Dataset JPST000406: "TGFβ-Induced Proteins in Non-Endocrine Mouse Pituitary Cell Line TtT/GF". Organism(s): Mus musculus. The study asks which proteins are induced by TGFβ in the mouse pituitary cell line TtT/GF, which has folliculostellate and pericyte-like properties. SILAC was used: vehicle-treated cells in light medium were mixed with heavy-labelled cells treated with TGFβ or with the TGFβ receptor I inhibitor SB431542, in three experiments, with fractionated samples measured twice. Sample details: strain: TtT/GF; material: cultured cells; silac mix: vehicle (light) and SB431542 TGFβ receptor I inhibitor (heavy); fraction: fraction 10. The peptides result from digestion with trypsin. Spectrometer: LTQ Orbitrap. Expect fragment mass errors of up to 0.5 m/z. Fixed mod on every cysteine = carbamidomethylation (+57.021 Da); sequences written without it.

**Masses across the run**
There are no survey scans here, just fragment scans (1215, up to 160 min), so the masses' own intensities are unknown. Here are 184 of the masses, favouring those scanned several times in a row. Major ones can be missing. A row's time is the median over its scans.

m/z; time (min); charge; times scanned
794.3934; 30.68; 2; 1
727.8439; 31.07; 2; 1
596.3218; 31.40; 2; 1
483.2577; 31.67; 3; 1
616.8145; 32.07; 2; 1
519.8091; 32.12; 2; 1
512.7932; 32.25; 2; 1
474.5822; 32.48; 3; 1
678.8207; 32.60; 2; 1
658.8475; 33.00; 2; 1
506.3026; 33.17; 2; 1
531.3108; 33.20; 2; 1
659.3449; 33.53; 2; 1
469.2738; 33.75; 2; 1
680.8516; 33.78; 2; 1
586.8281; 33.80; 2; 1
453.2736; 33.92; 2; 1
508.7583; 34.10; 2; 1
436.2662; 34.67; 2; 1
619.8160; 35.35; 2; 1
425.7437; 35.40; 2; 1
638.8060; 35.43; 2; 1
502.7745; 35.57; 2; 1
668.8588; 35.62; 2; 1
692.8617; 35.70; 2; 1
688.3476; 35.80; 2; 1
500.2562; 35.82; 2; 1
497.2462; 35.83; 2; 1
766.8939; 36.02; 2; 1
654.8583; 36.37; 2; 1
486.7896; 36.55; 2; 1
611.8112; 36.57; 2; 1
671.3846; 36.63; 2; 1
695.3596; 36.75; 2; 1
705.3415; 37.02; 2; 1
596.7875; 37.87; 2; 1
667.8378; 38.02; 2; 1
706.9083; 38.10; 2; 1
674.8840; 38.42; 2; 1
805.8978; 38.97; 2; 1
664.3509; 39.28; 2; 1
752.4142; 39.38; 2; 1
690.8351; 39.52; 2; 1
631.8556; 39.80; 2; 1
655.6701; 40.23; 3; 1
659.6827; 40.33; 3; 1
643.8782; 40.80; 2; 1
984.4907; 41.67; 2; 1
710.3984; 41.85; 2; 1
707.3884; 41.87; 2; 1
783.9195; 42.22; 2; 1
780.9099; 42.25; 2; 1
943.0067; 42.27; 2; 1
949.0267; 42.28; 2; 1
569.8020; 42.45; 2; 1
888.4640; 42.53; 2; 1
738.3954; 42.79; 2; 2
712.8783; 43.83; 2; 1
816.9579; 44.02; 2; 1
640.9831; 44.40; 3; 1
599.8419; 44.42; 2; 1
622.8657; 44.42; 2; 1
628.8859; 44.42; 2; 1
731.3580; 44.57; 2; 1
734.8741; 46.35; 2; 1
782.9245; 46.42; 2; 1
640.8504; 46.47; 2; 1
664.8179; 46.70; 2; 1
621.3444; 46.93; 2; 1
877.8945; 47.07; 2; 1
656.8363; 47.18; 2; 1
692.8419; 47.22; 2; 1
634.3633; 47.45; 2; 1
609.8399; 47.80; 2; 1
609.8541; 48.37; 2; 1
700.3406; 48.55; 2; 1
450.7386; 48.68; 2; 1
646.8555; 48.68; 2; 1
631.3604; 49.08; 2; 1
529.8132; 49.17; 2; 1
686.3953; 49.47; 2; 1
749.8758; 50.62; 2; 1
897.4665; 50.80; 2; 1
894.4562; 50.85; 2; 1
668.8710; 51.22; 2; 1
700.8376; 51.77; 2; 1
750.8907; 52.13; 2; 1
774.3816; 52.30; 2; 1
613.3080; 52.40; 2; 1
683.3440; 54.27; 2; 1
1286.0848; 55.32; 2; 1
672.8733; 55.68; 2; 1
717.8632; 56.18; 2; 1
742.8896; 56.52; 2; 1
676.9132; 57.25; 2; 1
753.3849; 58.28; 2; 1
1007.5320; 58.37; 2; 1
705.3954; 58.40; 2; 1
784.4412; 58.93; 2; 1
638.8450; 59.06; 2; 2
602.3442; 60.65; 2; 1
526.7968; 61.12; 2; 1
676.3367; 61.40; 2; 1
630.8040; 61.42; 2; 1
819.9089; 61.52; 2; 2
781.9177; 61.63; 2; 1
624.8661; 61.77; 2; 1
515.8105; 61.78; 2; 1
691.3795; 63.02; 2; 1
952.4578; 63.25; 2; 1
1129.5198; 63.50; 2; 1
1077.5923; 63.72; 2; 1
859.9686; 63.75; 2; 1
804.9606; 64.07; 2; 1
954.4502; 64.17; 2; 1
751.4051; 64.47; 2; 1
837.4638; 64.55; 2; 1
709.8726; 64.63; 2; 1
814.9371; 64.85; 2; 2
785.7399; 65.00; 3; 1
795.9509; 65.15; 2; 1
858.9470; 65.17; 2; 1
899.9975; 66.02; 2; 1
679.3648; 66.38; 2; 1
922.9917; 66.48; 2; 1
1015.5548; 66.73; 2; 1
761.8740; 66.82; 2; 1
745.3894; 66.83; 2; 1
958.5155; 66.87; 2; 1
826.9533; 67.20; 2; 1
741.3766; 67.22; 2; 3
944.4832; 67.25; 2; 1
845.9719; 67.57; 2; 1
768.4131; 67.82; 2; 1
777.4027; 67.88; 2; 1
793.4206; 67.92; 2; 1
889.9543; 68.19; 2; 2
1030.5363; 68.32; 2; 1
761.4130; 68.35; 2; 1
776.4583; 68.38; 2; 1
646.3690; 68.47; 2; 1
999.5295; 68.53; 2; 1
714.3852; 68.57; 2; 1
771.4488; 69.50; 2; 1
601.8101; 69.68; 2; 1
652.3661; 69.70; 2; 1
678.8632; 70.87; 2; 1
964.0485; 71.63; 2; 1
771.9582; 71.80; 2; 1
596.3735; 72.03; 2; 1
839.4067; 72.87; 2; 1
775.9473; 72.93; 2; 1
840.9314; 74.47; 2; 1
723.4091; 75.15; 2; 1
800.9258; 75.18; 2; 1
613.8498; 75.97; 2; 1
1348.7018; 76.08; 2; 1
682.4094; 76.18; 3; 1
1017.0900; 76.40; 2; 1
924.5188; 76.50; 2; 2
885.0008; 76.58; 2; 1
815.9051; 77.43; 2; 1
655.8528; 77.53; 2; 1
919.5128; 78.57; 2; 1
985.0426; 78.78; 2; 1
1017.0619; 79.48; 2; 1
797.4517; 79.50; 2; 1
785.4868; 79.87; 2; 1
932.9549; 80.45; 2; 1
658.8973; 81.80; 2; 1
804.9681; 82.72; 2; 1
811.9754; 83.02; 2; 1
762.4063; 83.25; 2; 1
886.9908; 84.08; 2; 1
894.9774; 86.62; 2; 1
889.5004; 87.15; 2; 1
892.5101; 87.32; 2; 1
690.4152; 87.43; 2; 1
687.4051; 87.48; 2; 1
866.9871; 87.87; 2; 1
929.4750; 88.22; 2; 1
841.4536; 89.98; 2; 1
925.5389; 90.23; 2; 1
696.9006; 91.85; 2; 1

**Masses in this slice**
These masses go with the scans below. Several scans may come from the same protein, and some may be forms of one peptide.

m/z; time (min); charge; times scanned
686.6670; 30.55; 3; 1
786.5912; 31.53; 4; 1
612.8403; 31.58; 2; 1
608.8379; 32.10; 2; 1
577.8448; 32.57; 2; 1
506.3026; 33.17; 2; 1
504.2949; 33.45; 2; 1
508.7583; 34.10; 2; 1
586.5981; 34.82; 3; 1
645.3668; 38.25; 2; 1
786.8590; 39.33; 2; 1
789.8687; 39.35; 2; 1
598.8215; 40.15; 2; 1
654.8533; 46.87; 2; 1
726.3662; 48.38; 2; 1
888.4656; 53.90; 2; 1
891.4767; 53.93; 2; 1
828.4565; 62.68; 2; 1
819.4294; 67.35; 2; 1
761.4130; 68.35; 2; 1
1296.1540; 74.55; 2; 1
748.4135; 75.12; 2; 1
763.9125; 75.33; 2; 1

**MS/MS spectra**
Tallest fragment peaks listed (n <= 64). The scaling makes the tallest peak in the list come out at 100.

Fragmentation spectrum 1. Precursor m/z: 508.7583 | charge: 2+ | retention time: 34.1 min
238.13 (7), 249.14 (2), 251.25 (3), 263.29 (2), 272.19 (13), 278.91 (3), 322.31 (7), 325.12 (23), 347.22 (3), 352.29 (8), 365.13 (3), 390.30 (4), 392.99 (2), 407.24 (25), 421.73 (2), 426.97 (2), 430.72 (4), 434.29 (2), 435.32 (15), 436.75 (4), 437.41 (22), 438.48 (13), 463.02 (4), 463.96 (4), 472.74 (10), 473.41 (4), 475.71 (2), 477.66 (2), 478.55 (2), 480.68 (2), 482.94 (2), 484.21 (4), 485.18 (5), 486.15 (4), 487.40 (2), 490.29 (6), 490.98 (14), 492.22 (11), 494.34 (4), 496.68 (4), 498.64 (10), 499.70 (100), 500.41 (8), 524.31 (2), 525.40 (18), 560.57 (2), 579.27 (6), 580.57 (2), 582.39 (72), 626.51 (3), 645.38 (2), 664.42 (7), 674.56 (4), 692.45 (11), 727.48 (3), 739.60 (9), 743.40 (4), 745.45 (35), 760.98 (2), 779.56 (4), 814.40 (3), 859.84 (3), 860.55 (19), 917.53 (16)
Potential peptides:
1. VGDYGSLSGR(+6) (prob. 99%)
Protein: Cathepsin Z (Ctsz, Q9WUU7)
Fragment ions:
238.13 → y2
325.12 → y3
525.40 → y5
582.39 → y6
745.45 → y7
860.55 → y8
917.53 → y9
272.19 → b3
435.32 → b4
579.27 → b6
692.45 → b7
779.56 → b8
727.48 → y7-H2O
407.24 → a4
664.42 → a7
499.70 → parent-H2O^2

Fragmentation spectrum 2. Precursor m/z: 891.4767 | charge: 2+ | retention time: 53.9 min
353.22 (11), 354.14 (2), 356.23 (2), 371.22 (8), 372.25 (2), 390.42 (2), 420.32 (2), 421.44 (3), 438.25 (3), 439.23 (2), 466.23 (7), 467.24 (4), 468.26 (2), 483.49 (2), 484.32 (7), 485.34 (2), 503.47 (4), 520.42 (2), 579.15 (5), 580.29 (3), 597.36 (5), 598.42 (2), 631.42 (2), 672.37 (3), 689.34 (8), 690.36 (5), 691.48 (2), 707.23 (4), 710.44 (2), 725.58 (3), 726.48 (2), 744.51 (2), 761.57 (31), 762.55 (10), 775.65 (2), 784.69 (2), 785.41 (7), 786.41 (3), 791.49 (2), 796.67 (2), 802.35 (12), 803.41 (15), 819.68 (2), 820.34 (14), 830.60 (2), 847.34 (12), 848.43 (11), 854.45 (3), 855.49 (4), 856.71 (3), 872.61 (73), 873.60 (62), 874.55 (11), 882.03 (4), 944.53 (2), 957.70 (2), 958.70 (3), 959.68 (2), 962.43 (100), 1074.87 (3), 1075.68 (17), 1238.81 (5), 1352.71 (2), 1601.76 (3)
Potential peptides:
1. ISQTNYIPTQQDVLR(+6) (prob. 90%)
Protein: Guanine nucleotide-binding protein G(i) subunit alpha-3 (Gnai3, Q9DC51)
Fragment ions:
962.43 → y8
1075.68 → y9
791.49 → y13^2
707.23 → b6
820.34 → b7
1601.76 → b14
847.34 → y7-H2O
944.53 → y8-H2O
689.34 → b6-H2O
802.35 → b7-H2O
803.41 → b7-NH3

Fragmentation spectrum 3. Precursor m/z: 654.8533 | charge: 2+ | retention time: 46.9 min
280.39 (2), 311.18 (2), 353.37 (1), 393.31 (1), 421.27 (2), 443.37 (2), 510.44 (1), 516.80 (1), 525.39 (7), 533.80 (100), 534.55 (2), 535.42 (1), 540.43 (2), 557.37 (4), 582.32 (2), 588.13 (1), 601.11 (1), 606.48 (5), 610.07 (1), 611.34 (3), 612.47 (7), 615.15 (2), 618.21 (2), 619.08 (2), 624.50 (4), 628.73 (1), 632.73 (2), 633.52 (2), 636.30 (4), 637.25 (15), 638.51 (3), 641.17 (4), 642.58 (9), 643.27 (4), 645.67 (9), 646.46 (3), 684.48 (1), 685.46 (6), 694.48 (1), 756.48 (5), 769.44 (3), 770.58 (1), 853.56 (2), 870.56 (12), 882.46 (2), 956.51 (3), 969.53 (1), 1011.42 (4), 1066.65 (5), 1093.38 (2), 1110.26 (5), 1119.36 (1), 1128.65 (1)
Potential peptides:
1. ELPVNAQNYVR(+6) (prob. 99%)
Protein: Adenylosuccinate synthetase isozyme 2 (Adss2, P46664)
Fragment ions:
557.37 → y4
685.46 → y5
756.48 → y6
870.56 → y7
1066.65 → y9
533.80 → y9^2
624.50 → b6
421.27 → b4-H2O
606.48 → b6-H2O
1011.42 → b9-H2O
525.39 → a5
645.67 → parent-H2O^2

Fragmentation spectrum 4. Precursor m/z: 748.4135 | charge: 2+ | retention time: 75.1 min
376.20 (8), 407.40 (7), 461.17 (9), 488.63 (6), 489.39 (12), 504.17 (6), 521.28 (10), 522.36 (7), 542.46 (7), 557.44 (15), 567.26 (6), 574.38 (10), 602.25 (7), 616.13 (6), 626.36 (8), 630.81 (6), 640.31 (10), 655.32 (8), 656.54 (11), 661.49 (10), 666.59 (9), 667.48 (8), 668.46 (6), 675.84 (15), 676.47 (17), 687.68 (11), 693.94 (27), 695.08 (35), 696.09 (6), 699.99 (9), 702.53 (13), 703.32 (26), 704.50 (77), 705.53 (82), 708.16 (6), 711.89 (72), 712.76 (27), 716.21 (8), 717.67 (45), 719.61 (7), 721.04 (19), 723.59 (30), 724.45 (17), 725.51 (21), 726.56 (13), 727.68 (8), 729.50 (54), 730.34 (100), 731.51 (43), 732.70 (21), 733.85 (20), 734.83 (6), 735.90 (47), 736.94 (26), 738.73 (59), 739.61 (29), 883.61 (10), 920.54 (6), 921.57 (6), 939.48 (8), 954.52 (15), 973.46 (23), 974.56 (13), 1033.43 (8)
Potential peptides:
1. SVQNLANLVEFGAK(+6) (prob. 30%)
2. none of these (prob. 70%)
Protein: Ras GTPase-activating protein 1 (Rasa1, E9PYG6), if the peptide is right
Fragment ions:
557.44 → y5
656.54 → y6
883.61 → y8
954.52 → y9
655.32 → y12^2
542.46 → b5
939.48 → b9
921.57 → b9-H2O

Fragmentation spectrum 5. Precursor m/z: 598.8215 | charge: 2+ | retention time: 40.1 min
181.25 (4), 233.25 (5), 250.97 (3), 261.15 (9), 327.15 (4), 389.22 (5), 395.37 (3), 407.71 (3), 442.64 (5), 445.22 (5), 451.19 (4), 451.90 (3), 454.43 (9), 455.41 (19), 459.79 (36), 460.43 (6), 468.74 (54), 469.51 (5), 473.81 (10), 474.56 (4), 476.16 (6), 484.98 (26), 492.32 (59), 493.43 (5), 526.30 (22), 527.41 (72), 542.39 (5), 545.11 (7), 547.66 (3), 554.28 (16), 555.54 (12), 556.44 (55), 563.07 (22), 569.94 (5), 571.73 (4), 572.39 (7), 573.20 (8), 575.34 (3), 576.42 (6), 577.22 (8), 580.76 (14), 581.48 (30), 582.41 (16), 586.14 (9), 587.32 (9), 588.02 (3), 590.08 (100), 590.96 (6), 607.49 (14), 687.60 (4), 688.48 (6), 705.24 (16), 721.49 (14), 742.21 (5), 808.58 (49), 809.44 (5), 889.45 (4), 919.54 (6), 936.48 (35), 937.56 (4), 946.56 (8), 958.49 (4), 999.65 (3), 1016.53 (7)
Potential peptides:
1. LFQSNDPTLR(+6) (prob. 99%)
Protein: Coatomer subunit gamma-1 (Copg1, Q9QZE5)
Fragment ions:
181.25 → y1
395.37 → y3
492.32 → y4
607.49 → y5
721.49 → y6
808.58 → y7
936.48 → y8
468.74 → y8^2
542.39 → y9^2
261.15 → b2
389.22 → b3
476.16 → b4
705.24 → b6
1016.53 → b9
919.54 → y8-NH3
572.39 → b5-H2O
573.20 → b5-NH3
233.25 → a2
590.08 → parent-H2O^2
493.43 → y4 13C
809.44 → y7 13C
937.56 → y8 13C

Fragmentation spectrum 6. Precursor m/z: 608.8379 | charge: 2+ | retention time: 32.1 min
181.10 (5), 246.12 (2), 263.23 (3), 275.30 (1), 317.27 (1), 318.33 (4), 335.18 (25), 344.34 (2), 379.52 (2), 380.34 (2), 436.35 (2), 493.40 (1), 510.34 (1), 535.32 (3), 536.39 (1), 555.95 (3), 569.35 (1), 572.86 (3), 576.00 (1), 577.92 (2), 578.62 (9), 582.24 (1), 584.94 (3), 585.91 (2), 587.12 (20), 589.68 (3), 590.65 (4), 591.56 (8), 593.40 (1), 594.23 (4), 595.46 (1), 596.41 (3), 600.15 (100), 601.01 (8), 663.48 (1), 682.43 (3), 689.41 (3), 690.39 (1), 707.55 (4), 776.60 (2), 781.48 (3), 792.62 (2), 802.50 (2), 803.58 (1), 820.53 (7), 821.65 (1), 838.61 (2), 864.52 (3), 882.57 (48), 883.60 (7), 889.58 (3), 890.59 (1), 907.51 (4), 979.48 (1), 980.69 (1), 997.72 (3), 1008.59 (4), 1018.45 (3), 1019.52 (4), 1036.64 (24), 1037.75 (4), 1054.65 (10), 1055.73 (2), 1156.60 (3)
Potential peptides:
1. R(+6)GDTVATLSER(+6) (prob. 99%)
Protein: Trifunctional purine biosynthetic protein adenosine-3 (Gart, Q64737)
Fragment ions:
181.10 → y1
510.34 → y4
682.43 → y6
781.48 → y7
882.57 → y8
997.72 → y9
1054.65 → y10
335.18 → b3
535.32 → b5
707.55 → b7
820.53 → b8
907.51 → b9
1036.64 → b10
864.52 → y8-H2O
318.33 → b3-NH3
689.41 → b7-H2O
889.58 → b9-H2O
1019.52 → b10-NH3
1008.59 → a10
600.15 → parent-H2O^2
536.39 → b5 13C
821.65 → b8 13C
883.60 → y8 13C
1037.75 → b10 13C
1055.73 → y10 13C

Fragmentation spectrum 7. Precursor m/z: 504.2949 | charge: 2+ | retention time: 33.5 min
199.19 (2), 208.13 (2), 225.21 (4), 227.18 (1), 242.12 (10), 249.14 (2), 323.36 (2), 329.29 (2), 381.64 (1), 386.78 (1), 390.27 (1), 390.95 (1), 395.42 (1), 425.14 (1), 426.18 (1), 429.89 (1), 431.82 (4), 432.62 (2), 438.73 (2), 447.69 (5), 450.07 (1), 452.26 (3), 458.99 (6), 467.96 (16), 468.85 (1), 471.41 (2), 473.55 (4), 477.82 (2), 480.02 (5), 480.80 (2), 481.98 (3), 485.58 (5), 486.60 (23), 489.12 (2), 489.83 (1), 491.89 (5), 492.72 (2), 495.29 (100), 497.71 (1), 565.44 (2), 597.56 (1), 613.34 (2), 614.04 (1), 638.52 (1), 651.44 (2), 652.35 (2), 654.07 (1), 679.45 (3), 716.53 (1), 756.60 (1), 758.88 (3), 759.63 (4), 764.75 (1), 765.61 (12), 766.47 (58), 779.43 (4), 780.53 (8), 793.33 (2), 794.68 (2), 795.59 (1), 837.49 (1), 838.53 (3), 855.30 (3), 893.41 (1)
Potential peptides:
1. LQSNIEAVK(+6) (prob. 99%)
Protein: Myoferlin (Myof, Q69ZN7)
Fragment ions:
452.26 → y4
679.45 → y6
766.47 → y7
447.69 → y8^2
242.12 → b2
855.30 → b8
438.73 → y8-H2O^2
225.21 → b2-NH3
838.53 → b8-NH3
495.29 → parent-H2O^2

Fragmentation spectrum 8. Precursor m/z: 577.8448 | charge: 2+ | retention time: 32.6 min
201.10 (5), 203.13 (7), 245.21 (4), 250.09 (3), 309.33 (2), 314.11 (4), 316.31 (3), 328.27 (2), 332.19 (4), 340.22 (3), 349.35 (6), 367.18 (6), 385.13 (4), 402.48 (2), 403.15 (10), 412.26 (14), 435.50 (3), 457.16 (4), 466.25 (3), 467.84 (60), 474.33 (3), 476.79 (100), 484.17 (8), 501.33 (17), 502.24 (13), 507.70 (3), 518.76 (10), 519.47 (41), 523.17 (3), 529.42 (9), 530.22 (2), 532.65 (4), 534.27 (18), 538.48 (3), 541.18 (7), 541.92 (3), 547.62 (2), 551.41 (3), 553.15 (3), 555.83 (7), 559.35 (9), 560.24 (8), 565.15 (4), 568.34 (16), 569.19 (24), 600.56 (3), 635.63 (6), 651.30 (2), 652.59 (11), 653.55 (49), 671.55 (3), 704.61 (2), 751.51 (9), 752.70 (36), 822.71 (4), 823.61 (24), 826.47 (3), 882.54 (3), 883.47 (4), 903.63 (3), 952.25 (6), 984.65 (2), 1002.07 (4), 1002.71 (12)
Potential peptides:
1. SDEAVK(+6)PLGVK(+6) (prob. 99%)
Protein: Fatty acid synthase (Fasn, P19096)
Fragment ions:
309.33 → y3
519.47 → y5
653.55 → y6
752.70 → y7
823.61 → y8
412.26 → y8^2
476.79 → y9^2
534.27 → y10^2
203.13 → b2
332.19 → b3
403.15 → b4
903.63 → b9
1002.71 → b10
467.84 → y9-H2O^2
314.11 → b3-H2O
385.13 → b4-H2O
484.17 → b5-H2O
984.65 → b10-H2O
569.19 → parent-H2O^2

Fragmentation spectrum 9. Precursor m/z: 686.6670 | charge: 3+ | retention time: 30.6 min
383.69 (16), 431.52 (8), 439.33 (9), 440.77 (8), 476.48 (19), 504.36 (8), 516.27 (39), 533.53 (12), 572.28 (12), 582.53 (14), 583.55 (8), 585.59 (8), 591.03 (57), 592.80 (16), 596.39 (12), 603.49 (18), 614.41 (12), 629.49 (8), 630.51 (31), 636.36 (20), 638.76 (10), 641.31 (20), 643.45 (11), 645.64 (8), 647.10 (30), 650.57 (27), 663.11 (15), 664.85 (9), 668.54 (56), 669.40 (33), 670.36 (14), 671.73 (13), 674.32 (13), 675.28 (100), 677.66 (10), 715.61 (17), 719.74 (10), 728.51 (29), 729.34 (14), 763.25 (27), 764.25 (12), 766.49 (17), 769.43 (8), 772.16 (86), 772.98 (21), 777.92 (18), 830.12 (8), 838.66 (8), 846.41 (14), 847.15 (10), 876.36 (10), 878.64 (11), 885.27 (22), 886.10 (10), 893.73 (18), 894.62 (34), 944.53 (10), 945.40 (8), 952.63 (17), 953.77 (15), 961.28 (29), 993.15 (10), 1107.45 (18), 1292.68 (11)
Potential peptides:
1. HK(+6)EDLHNANDCDVHTLK(+6) (prob. 99%)
Protein: SRSF protein kinase 1 (Srpk1, O70551)
Fragment ions:
504.36 → y4
603.49 → y5
878.64 → y7
1107.45 → y9
1292.68 → y11
647.10 → y11^2
715.61 → y12^2
772.16 → y13^2
961.28 → y16^2
641.31 → y16^3
516.27 → b4
629.49 → b5
766.49 → b6
440.77 → b7^2
476.48 → b8^2
533.53 → b9^2
591.03 → b10^2
728.51 → b12^2
777.92 → b13^2
846.41 → b14^2

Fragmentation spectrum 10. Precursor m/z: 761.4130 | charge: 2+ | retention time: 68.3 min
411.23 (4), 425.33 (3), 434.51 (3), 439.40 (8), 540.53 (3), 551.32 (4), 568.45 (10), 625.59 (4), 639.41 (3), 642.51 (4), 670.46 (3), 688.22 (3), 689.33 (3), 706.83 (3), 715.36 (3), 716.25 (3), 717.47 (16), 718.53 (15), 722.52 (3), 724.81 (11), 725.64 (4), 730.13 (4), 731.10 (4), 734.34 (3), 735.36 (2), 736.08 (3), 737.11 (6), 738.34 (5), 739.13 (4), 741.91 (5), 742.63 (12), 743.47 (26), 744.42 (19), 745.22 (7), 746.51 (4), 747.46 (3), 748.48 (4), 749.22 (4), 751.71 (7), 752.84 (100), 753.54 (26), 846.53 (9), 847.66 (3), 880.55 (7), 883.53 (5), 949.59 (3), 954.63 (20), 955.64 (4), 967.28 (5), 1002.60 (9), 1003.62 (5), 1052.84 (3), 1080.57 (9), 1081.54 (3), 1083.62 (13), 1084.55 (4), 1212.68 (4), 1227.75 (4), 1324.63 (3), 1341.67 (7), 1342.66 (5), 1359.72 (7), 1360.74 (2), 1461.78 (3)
Potential peptides:
1. R(+6)FEEALQSIFNR(+6) (prob. 99%)
Protein: Unconventional myosin-Id (Myo1d, Q5SYD0)
Fragment ions:
642.51 → y5
883.53 → y7
954.63 → y8
1083.62 → y9
1212.68 → y10
1359.72 → y11
439.40 → b3
568.45 → b4
639.41 → b5
880.55 → b7
1080.57 → b9
1227.75 → b10
425.33 → y3-NH3
551.32 → b4-NH3
734.34 → b6-H2O
949.59 → b8-H2O
1324.63 → b11-NH3
411.23 → a3
752.84 → parent-H2O^2
955.64 → y8 13C
1081.54 → b9 13C
1084.55 → y9 13C
1360.74 → y11 13C

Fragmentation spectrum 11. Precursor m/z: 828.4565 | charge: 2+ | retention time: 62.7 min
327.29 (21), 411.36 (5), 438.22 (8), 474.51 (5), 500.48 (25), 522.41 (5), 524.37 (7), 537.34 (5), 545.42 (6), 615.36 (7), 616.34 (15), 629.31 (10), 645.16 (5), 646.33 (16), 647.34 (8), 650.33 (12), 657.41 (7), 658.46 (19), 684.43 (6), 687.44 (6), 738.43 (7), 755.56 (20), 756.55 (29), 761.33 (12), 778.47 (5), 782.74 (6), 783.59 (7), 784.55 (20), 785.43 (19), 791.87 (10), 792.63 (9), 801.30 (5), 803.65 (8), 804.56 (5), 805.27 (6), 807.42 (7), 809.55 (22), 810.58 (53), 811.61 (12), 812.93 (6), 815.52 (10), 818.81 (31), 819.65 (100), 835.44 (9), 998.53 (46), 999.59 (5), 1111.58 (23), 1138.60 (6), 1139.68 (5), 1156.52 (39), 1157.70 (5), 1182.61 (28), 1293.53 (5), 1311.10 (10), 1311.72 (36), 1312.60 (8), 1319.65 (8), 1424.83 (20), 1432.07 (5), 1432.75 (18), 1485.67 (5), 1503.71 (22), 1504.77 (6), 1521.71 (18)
Potential peptides:
1. K(+6)PLEALYGYDYLAK(+6) (prob. 99%)
Protein: Serine hydrolase BPHL (Bphl, Q8R164)
Fragment ions:
500.48 → y4
615.36 → y5
778.47 → y6
835.44 → y7
998.53 → y8
1111.58 → y9
1182.61 → y10
1311.72 → y11
1424.83 → y12
1521.71 → y13
474.51 → b4
545.42 → b5
658.46 → b6
1156.52 → b10
1319.65 → b11
1432.75 → b12
1503.71 → b13
1293.53 → y11-H2O
327.29 → b3-H2O
803.65 → b7-H2O
1138.60 → b10-H2O
1485.67 → b13-H2O
761.33 → y6-NH3 or y13^2
819.65 → parent-H2O^2
999.59 → y8 13C
1157.70 → b10 13C
1312.60 → y11 13C

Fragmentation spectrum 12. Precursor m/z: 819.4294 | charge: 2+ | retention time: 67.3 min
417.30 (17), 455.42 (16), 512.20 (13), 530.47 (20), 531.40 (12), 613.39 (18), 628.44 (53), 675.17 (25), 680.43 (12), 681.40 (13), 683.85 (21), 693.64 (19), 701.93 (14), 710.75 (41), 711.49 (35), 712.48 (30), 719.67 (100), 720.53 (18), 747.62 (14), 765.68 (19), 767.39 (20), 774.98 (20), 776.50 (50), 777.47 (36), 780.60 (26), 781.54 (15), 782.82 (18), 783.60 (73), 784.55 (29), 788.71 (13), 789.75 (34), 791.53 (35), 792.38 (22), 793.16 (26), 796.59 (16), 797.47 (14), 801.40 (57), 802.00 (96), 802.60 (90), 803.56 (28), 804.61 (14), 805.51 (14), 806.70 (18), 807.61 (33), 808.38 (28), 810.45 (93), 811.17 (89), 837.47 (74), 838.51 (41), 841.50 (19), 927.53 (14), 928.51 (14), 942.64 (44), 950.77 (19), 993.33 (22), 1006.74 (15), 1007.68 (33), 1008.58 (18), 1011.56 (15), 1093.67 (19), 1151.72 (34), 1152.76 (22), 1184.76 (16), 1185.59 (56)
Potential peptides: none found

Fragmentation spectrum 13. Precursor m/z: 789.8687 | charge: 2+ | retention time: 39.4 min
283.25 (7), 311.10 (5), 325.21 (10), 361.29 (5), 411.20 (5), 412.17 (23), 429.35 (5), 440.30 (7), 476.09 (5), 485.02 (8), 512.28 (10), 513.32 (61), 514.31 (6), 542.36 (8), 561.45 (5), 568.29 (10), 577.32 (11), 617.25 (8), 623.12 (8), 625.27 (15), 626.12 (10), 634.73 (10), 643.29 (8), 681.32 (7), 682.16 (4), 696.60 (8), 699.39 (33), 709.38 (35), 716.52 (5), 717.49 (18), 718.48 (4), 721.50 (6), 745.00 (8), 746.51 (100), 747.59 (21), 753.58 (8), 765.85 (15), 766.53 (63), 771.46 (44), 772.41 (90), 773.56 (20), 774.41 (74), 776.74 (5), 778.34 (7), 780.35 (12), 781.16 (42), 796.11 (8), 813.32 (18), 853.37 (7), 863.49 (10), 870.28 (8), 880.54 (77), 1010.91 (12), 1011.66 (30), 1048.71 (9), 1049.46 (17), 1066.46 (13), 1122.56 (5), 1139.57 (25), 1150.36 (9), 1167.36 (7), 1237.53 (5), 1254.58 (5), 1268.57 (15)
Potential peptides:
1. FYEQMNGPVTSGSR(+6) (prob. 99%)
Protein: Elongation factor 1-delta (Eef1d, P57776)
Fragment ions:
325.21 → y3
513.32 → y5
709.38 → y7
766.53 → y8
880.54 → y9
1011.66 → y10
1139.57 → y11
1268.57 → y12
634.73 → y12^2
716.52 → y13^2
311.10 → b2
440.30 → b3
568.29 → b4
699.39 → b5
813.32 → b6
870.28 → b7
1066.46 → b9
1254.58 → b11
863.49 → y9-NH3
1122.56 → y11-NH3
681.32 → b5-H2O
853.37 → b7-NH3
1049.46 → b9-NH3
1237.53 → b11-NH3
283.25 → a2
412.17 → a3 or y4
781.16 → parent-H2O^2
514.31 → y5 13C

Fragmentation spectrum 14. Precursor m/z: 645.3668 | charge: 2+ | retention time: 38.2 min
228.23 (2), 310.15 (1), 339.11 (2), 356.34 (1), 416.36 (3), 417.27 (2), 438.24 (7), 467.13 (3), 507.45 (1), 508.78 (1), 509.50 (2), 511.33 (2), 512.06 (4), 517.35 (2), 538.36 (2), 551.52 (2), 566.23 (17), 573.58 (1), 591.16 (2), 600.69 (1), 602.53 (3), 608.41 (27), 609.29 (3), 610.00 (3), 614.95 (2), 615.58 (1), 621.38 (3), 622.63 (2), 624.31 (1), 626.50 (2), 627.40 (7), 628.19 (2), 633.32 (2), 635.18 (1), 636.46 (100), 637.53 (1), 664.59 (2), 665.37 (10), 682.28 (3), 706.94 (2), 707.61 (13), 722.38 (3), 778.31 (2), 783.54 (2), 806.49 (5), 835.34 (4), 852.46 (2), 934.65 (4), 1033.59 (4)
Potential peptides:
1. QQVQVVGLQER(+6) (prob. 99%)
Protein: Kinesin-like protein KIF2A (Kif2a, P28740)
Fragment ions:
438.24 → y3
551.52 → y4
608.41 → y5
707.61 → y6
806.49 → y7
934.65 → y8
1033.59 → y9
517.35 → y9^2
682.28 → b6
467.13 → b4-NH3
566.23 → b5-NH3
665.37 → b6-NH3
722.38 → b7-NH3
636.46 → parent-H2O^2
609.29 → y5 13C

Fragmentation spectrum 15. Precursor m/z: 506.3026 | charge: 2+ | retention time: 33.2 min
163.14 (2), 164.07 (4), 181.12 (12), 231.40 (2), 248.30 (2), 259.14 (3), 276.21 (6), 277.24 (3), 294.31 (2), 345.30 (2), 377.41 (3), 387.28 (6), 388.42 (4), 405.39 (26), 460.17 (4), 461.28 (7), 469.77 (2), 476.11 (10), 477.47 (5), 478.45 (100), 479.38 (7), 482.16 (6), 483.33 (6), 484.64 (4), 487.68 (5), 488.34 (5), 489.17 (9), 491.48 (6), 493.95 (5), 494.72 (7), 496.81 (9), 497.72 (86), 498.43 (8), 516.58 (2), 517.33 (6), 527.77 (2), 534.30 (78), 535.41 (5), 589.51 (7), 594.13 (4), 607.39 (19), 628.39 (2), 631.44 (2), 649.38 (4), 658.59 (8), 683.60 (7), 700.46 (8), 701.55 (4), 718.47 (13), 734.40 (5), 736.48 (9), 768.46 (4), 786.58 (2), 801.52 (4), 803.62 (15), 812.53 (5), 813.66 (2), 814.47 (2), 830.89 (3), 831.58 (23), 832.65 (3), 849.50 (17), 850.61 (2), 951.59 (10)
Potential peptides:
1. R(+6)LEEPSLR(+6) (prob. 99%)
Protein: Dynamin-1-like protein (Dnm1l, Q8K1M6)
Fragment ions:
181.12 → y1
294.31 → y2
478.45 → y4
607.39 → y5
736.48 → y6
849.50 → y7
405.39 → b3
534.30 → b4
631.44 → b5
718.47 → b6
831.58 → b7
163.14 → y1-H2O
461.28 → y4-NH3
589.51 → y5-H2O
387.28 → b3-H2O
517.33 → b4-NH3
700.46 → b6-H2O
814.47 → b7-NH3
248.30 → a2
377.41 → a3
803.62 → a7
497.72 → parent-H2O^2
479.38 → y4 13C
535.41 → b4 13C
850.61 → y7 13C

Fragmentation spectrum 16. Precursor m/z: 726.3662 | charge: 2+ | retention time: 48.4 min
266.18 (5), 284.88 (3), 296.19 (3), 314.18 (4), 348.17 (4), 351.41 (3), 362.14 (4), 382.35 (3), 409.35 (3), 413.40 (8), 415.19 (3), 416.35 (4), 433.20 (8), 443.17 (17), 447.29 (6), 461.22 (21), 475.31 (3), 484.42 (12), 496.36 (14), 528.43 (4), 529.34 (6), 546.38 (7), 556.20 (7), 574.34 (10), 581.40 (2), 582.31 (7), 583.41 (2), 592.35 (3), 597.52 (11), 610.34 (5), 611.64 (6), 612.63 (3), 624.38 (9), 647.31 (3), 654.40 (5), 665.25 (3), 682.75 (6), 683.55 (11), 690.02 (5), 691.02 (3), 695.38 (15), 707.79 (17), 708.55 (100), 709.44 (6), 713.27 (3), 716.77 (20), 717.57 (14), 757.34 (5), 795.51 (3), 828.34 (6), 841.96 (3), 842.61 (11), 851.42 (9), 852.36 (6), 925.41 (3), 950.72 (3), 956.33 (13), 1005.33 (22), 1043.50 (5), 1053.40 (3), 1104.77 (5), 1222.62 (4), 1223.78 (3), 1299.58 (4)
Potential peptides:
1. FAEVYFAQSQQK(+6) (prob. 99%)
Protein: Malectin (Mlec, Q6ZQI3)
Fragment ions:
409.35 → y3
496.36 → y4
624.38 → y5
695.38 → y6
842.61 → y7
1005.33 → y8
1104.77 → y9
348.17 → b3
447.29 → b4
610.34 → b5
757.34 → b6
828.34 → b7
956.33 → b8
1043.50 → b9
1299.58 → b11
592.35 → b5-H2O
582.31 → a5

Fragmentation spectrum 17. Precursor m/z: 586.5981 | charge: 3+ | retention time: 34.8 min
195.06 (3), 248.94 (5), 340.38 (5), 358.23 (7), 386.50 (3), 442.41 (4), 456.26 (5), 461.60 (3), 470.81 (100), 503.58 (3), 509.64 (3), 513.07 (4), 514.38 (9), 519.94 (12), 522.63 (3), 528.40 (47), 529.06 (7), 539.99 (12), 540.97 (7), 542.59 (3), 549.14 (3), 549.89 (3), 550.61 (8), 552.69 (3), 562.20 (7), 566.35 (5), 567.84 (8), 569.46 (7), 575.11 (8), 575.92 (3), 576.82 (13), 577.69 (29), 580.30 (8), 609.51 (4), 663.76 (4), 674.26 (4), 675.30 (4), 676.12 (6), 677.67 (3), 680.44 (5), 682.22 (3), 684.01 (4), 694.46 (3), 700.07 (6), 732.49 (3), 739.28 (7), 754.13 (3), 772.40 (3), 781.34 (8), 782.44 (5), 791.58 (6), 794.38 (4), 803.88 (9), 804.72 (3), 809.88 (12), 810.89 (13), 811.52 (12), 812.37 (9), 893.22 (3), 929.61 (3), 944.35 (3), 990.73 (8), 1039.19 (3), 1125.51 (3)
Potential peptides:
1. HGYFCFHEAAEQQK(+6) (prob. 99%)
Protein: Protein Niban 1 (Niban1, Q3UW53)
Fragment ions:
609.51 → y5
680.44 → y6
810.89 → y13^2
195.06 → b2
358.23 → b3
539.99 → b8^2
675.30 → b11^2

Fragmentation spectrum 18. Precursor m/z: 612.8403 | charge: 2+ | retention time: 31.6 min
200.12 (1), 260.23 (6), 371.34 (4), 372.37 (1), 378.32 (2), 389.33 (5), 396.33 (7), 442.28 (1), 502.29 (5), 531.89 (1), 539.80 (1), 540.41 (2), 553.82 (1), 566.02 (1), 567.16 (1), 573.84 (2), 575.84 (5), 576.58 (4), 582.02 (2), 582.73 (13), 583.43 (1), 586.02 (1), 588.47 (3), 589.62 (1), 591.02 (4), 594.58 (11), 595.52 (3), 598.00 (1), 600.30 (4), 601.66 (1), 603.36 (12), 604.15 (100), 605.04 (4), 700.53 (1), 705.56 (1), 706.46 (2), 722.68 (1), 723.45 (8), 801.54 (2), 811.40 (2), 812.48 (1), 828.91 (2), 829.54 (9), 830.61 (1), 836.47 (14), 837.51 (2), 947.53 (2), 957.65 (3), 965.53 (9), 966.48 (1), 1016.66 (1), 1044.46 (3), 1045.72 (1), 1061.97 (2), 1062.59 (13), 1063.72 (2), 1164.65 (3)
Potential peptides:
1. R(+6)PEIPTEQSR(+6) (prob. 99%)
Protein: ER membrane protein complex subunit 1 (Emc1, Q8C7X2)
Fragment ions:
396.33 → y3
723.45 → y6
836.47 → y7
965.53 → y8
1062.59 → y9
260.23 → b2
389.33 → b3
502.29 → b4
829.54 → b7
957.65 → b8
947.53 → y8-H2O
371.34 → b3-H2O
604.15 → parent-H2O^2
372.37 → b3-H2O 13C
830.61 → b7 13C
837.51 → y7 13C
966.48 → y8 13C
1063.72 → y9 13C

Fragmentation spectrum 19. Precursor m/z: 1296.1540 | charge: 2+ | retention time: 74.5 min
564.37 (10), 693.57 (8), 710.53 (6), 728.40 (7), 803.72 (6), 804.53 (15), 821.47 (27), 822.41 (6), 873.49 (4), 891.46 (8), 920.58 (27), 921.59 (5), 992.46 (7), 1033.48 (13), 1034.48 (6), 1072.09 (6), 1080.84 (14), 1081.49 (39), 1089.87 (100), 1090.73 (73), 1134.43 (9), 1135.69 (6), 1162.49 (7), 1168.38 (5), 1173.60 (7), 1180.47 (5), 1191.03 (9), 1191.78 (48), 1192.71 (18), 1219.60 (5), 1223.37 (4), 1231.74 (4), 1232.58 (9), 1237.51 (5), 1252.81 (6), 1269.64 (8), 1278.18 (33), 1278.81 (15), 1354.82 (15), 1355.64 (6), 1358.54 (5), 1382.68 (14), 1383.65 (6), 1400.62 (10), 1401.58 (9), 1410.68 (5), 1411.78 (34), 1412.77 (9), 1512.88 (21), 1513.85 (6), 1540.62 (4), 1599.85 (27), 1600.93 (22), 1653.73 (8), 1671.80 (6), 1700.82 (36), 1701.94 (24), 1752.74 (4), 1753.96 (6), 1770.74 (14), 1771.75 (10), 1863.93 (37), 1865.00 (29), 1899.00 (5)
Potential peptides:
1. AGGAGVPAFYTSTGYGTLVQEGGSPIK(+6) (prob. 99%)
Protein: Succinyl-CoA:3-ketoacid coenzyme A transferase 1, mitochondrial (Oxct1, Q9D0K2)
Fragment ions:
564.37 → y6
693.57 → y7
821.47 → y8
920.58 → y9
1033.48 → y10
1191.78 → y12
1354.82 → y13
1411.78 → y14
1512.88 → y15
1599.85 → y16
1700.82 → y17
1863.93 → y18
1089.87 → y21^2
1168.38 → y23^2
1232.58 → y25^2
728.40 → b9
891.46 → b10
992.46 → b11
1180.47 → b13
1237.51 → b14
1400.62 → b15
1671.80 → b18
1899.00 → b20
804.53 → y8-NH3
1173.60 → y12-H2O
710.53 → b9-H2O
873.49 → b10-H2O
1162.49 → b13-H2O
1219.60 → b14-H2O
1382.68 → b15-H2O
1540.62 → b17-H2O
1653.73 → b18-H2O
1752.74 → b19-H2O
822.41 → y8 13C
921.59 → y9 13C
1034.48 → y10 13C
1192.71 → y12 13C
1355.64 → y13 13C
1401.58 → b15 13C
1412.77 → y14 13C
1513.85 → y15 13C
1600.93 → y16 13C
1701.94 → y17 13C
1865.00 → y18 13C

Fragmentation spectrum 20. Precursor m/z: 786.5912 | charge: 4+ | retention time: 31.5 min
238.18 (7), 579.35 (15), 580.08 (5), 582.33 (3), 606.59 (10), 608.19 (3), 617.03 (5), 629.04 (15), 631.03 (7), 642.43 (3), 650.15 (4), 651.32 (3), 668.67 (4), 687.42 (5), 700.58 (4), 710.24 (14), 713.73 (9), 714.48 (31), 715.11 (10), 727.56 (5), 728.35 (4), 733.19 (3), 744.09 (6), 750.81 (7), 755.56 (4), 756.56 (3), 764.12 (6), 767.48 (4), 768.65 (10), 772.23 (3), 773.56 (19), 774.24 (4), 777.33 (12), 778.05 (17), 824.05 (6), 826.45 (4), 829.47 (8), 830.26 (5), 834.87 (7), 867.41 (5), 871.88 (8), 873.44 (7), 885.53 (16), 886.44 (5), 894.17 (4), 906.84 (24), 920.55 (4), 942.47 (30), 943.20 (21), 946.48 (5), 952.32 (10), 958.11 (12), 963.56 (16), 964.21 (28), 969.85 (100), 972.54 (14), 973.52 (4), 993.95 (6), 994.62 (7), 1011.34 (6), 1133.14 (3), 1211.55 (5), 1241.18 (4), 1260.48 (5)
Potential peptides:
1. CEHSQALHCHPEACGPDATCVNR(+6)PDGR(+6) (prob. 99%)
Protein: Basement membrane-specific heparan sulfate proteoglycan core protein (Hspg2, E9PZ16)
Fragment ions:
238.18 → y2
579.35 → y10^2
713.73 → y13^2
829.47 → y15^2
894.17 → y16^2
942.47 → y17^2
629.04 → y17^3
773.56 → y20^3
906.84 → y24^3
952.32 → y25^3
826.45 → b7
1260.48 → b10
993.95 → b17^2
969.85 → b25^3
963.56 → b8 or b25-H2O^3

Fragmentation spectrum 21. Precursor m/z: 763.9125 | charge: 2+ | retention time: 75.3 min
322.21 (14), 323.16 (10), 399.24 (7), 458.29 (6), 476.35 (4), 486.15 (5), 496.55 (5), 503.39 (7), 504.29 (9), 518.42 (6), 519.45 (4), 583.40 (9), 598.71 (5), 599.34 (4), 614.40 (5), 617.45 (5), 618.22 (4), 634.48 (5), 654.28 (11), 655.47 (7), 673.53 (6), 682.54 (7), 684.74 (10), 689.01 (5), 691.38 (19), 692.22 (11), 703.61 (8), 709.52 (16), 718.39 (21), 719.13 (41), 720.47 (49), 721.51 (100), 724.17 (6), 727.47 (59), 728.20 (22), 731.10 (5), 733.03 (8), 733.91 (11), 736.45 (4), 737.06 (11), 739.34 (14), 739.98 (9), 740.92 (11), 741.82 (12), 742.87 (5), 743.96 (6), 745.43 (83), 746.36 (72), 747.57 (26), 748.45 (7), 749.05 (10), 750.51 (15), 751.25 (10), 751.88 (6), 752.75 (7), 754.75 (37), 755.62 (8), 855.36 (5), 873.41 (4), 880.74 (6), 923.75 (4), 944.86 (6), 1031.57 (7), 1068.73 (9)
Potential peptides: no reliable match

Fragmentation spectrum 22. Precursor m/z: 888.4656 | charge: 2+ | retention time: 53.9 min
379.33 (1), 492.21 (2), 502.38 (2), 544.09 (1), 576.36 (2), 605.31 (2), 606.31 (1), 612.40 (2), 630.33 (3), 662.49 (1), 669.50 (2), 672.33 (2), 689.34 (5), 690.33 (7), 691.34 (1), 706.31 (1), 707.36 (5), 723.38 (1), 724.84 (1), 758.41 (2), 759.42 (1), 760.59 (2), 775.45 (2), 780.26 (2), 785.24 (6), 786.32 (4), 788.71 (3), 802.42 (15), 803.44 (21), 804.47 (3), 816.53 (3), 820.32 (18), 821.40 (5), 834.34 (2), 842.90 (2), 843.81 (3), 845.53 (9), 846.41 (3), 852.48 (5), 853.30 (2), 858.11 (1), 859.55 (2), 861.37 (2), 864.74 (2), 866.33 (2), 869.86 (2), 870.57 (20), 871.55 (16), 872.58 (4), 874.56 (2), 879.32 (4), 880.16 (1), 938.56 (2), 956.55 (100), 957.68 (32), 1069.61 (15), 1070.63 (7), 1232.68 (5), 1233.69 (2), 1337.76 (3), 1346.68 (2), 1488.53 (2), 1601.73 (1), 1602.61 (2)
Relative to scan 2, the neutral mass is about 6.02 Da lighter. The peaks in common include scan 2's b6 and b7. Moved by the same mass, divided by the ion's charge: scan 2's y8 to 956.55, y9 to 1069.61, y13^2 to 788.71.
Potential peptides:
1. ISQTNYIPTQQDVLR (prob. 99%)
Protein: Guanine nucleotide-binding protein G(i) subunit alpha-3 (Gnai3, Q9DC51)
Fragment ions:
630.33 → y5
758.41 → y6
956.55 → y8
1069.61 → y9
1232.68 → y10
788.71 → y13^2
707.36 → b6
820.32 → b7
938.56 → y8-H2O
689.34 → b6-H2O
690.33 → b6-NH3
802.42 → b7-H2O
803.44 → b7-NH3
691.34 → b6-NH3 13C
804.47 → b7-NH3 13C
821.40 → b7 13C
957.68 → y8 13C
1070.63 → y9 13C
1233.69 → y10 13C

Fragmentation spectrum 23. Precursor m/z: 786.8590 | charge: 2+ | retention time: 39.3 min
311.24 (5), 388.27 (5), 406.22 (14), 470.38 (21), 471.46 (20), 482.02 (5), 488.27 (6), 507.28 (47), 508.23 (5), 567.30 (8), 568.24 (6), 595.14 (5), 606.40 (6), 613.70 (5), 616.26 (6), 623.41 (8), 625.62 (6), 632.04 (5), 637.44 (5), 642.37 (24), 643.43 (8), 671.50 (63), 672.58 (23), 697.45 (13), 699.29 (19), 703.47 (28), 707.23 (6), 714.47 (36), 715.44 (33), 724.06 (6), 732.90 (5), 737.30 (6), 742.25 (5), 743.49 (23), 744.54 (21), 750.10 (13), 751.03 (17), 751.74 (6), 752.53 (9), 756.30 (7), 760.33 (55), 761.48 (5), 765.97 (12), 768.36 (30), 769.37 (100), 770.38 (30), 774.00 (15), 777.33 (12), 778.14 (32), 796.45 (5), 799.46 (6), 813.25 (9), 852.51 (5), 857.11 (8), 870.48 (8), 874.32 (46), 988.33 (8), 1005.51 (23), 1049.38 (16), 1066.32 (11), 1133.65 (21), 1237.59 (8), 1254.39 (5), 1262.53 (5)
Against scan 13, the neutral mass is about 6.02 Da lighter. Recurring here: scan 13's b2, b4, b5, b6 and b7. Moved by the same mass: scan 13's y5 to 507.28, y7 to 703.47, y8 to 760.33, y9 to 874.32, y10 to 1005.51.
Potential peptides:
1. FYEQMNGPVTSGSR (prob. 99%)
Protein: Elongation factor 1-delta (Eef1d, P57776)
Fragment ions:
406.22 → y4
507.28 → y5
606.40 → y6
703.47 → y7
760.33 → y8
874.32 → y9
1005.51 → y10
1133.65 → y11
567.30 → y11^2
1262.53 → y12
632.04 → y12^2
311.24 → b2
568.24 → b4
699.29 → b5
813.25 → b6
870.48 → b7
388.27 → y4-H2O
796.45 → b6-NH3
1049.38 → b9-NH3
1237.59 → b11-NH3
778.14 → parent-H2O^2
508.23 → y5 13C
761.48 → y8 13C

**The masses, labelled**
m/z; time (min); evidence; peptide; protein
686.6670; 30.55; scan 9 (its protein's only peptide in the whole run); HK(+6)EDLHNANDCDVHTLK(+6); Srpk1 (rests on one peptide)
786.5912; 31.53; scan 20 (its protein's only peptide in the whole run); CEHSQALHCHPEACGPDATCVNR(+6)PDGR(+6); Hspg2 (rests on one peptide)
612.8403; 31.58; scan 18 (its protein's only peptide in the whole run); R(+6)PEIPTEQSR(+6); Emc1 (rests on one peptide)
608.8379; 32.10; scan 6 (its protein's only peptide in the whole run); R(+6)GDTVATLSER(+6); Gart (rests on one peptide)
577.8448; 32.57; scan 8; SDEAVK(+6)PLGVK(+6); Fasn
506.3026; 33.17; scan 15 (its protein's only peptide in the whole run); R(+6)LEEPSLR(+6); Dnm1l (rests on one peptide)
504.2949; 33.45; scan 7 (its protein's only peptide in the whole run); LQSNIEAVK(+6); Myof (rests on one peptide)
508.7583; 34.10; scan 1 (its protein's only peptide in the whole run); VGDYGSLSGR(+6); Ctsz (rests on one peptide)
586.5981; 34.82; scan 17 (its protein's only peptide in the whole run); HGYFCFHEAAEQQK(+6); Niban1 (rests on one peptide)
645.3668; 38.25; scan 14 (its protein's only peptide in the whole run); QQVQVVGLQER(+6); Kif2a (rests on one peptide)
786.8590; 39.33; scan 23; FYEQMNGPVTSGSR; Eef1d
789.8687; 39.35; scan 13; FYEQMNGPVTSGSR(+6); Eef1d
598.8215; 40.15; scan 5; LFQSNDPTLR(+6); Copg1
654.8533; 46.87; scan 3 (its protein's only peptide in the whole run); ELPVNAQNYVR(+6); Adss2 (rests on one peptide)
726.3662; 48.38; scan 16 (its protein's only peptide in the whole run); FAEVYFAQSQQK(+6); Mlec (rests on one peptide)
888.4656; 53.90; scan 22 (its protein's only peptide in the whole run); ISQTNYIPTQQDVLR; Gnai3 (rests on one peptide)
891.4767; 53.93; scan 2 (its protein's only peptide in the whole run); ISQTNYIPTQQDVLR(+6); Gnai3 (rests on one peptide)
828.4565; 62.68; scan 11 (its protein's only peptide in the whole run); K(+6)PLEALYGYDYLAK(+6); Bphl (rests on one peptide)
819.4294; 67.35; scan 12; unknown; -
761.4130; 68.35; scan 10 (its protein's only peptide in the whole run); R(+6)FEEALQSIFNR(+6); Myo1d (rests on one peptide)
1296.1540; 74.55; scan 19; AGGAGVPAFYTSTGYGTLVQEGGSPIK(+6); Oxct1
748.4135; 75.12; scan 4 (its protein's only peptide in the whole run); SVQNLANLVEFGAK(+6) (only a guess); Rasa1, if the peptide is right (rests on one peptide)
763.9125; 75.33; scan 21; unknown; -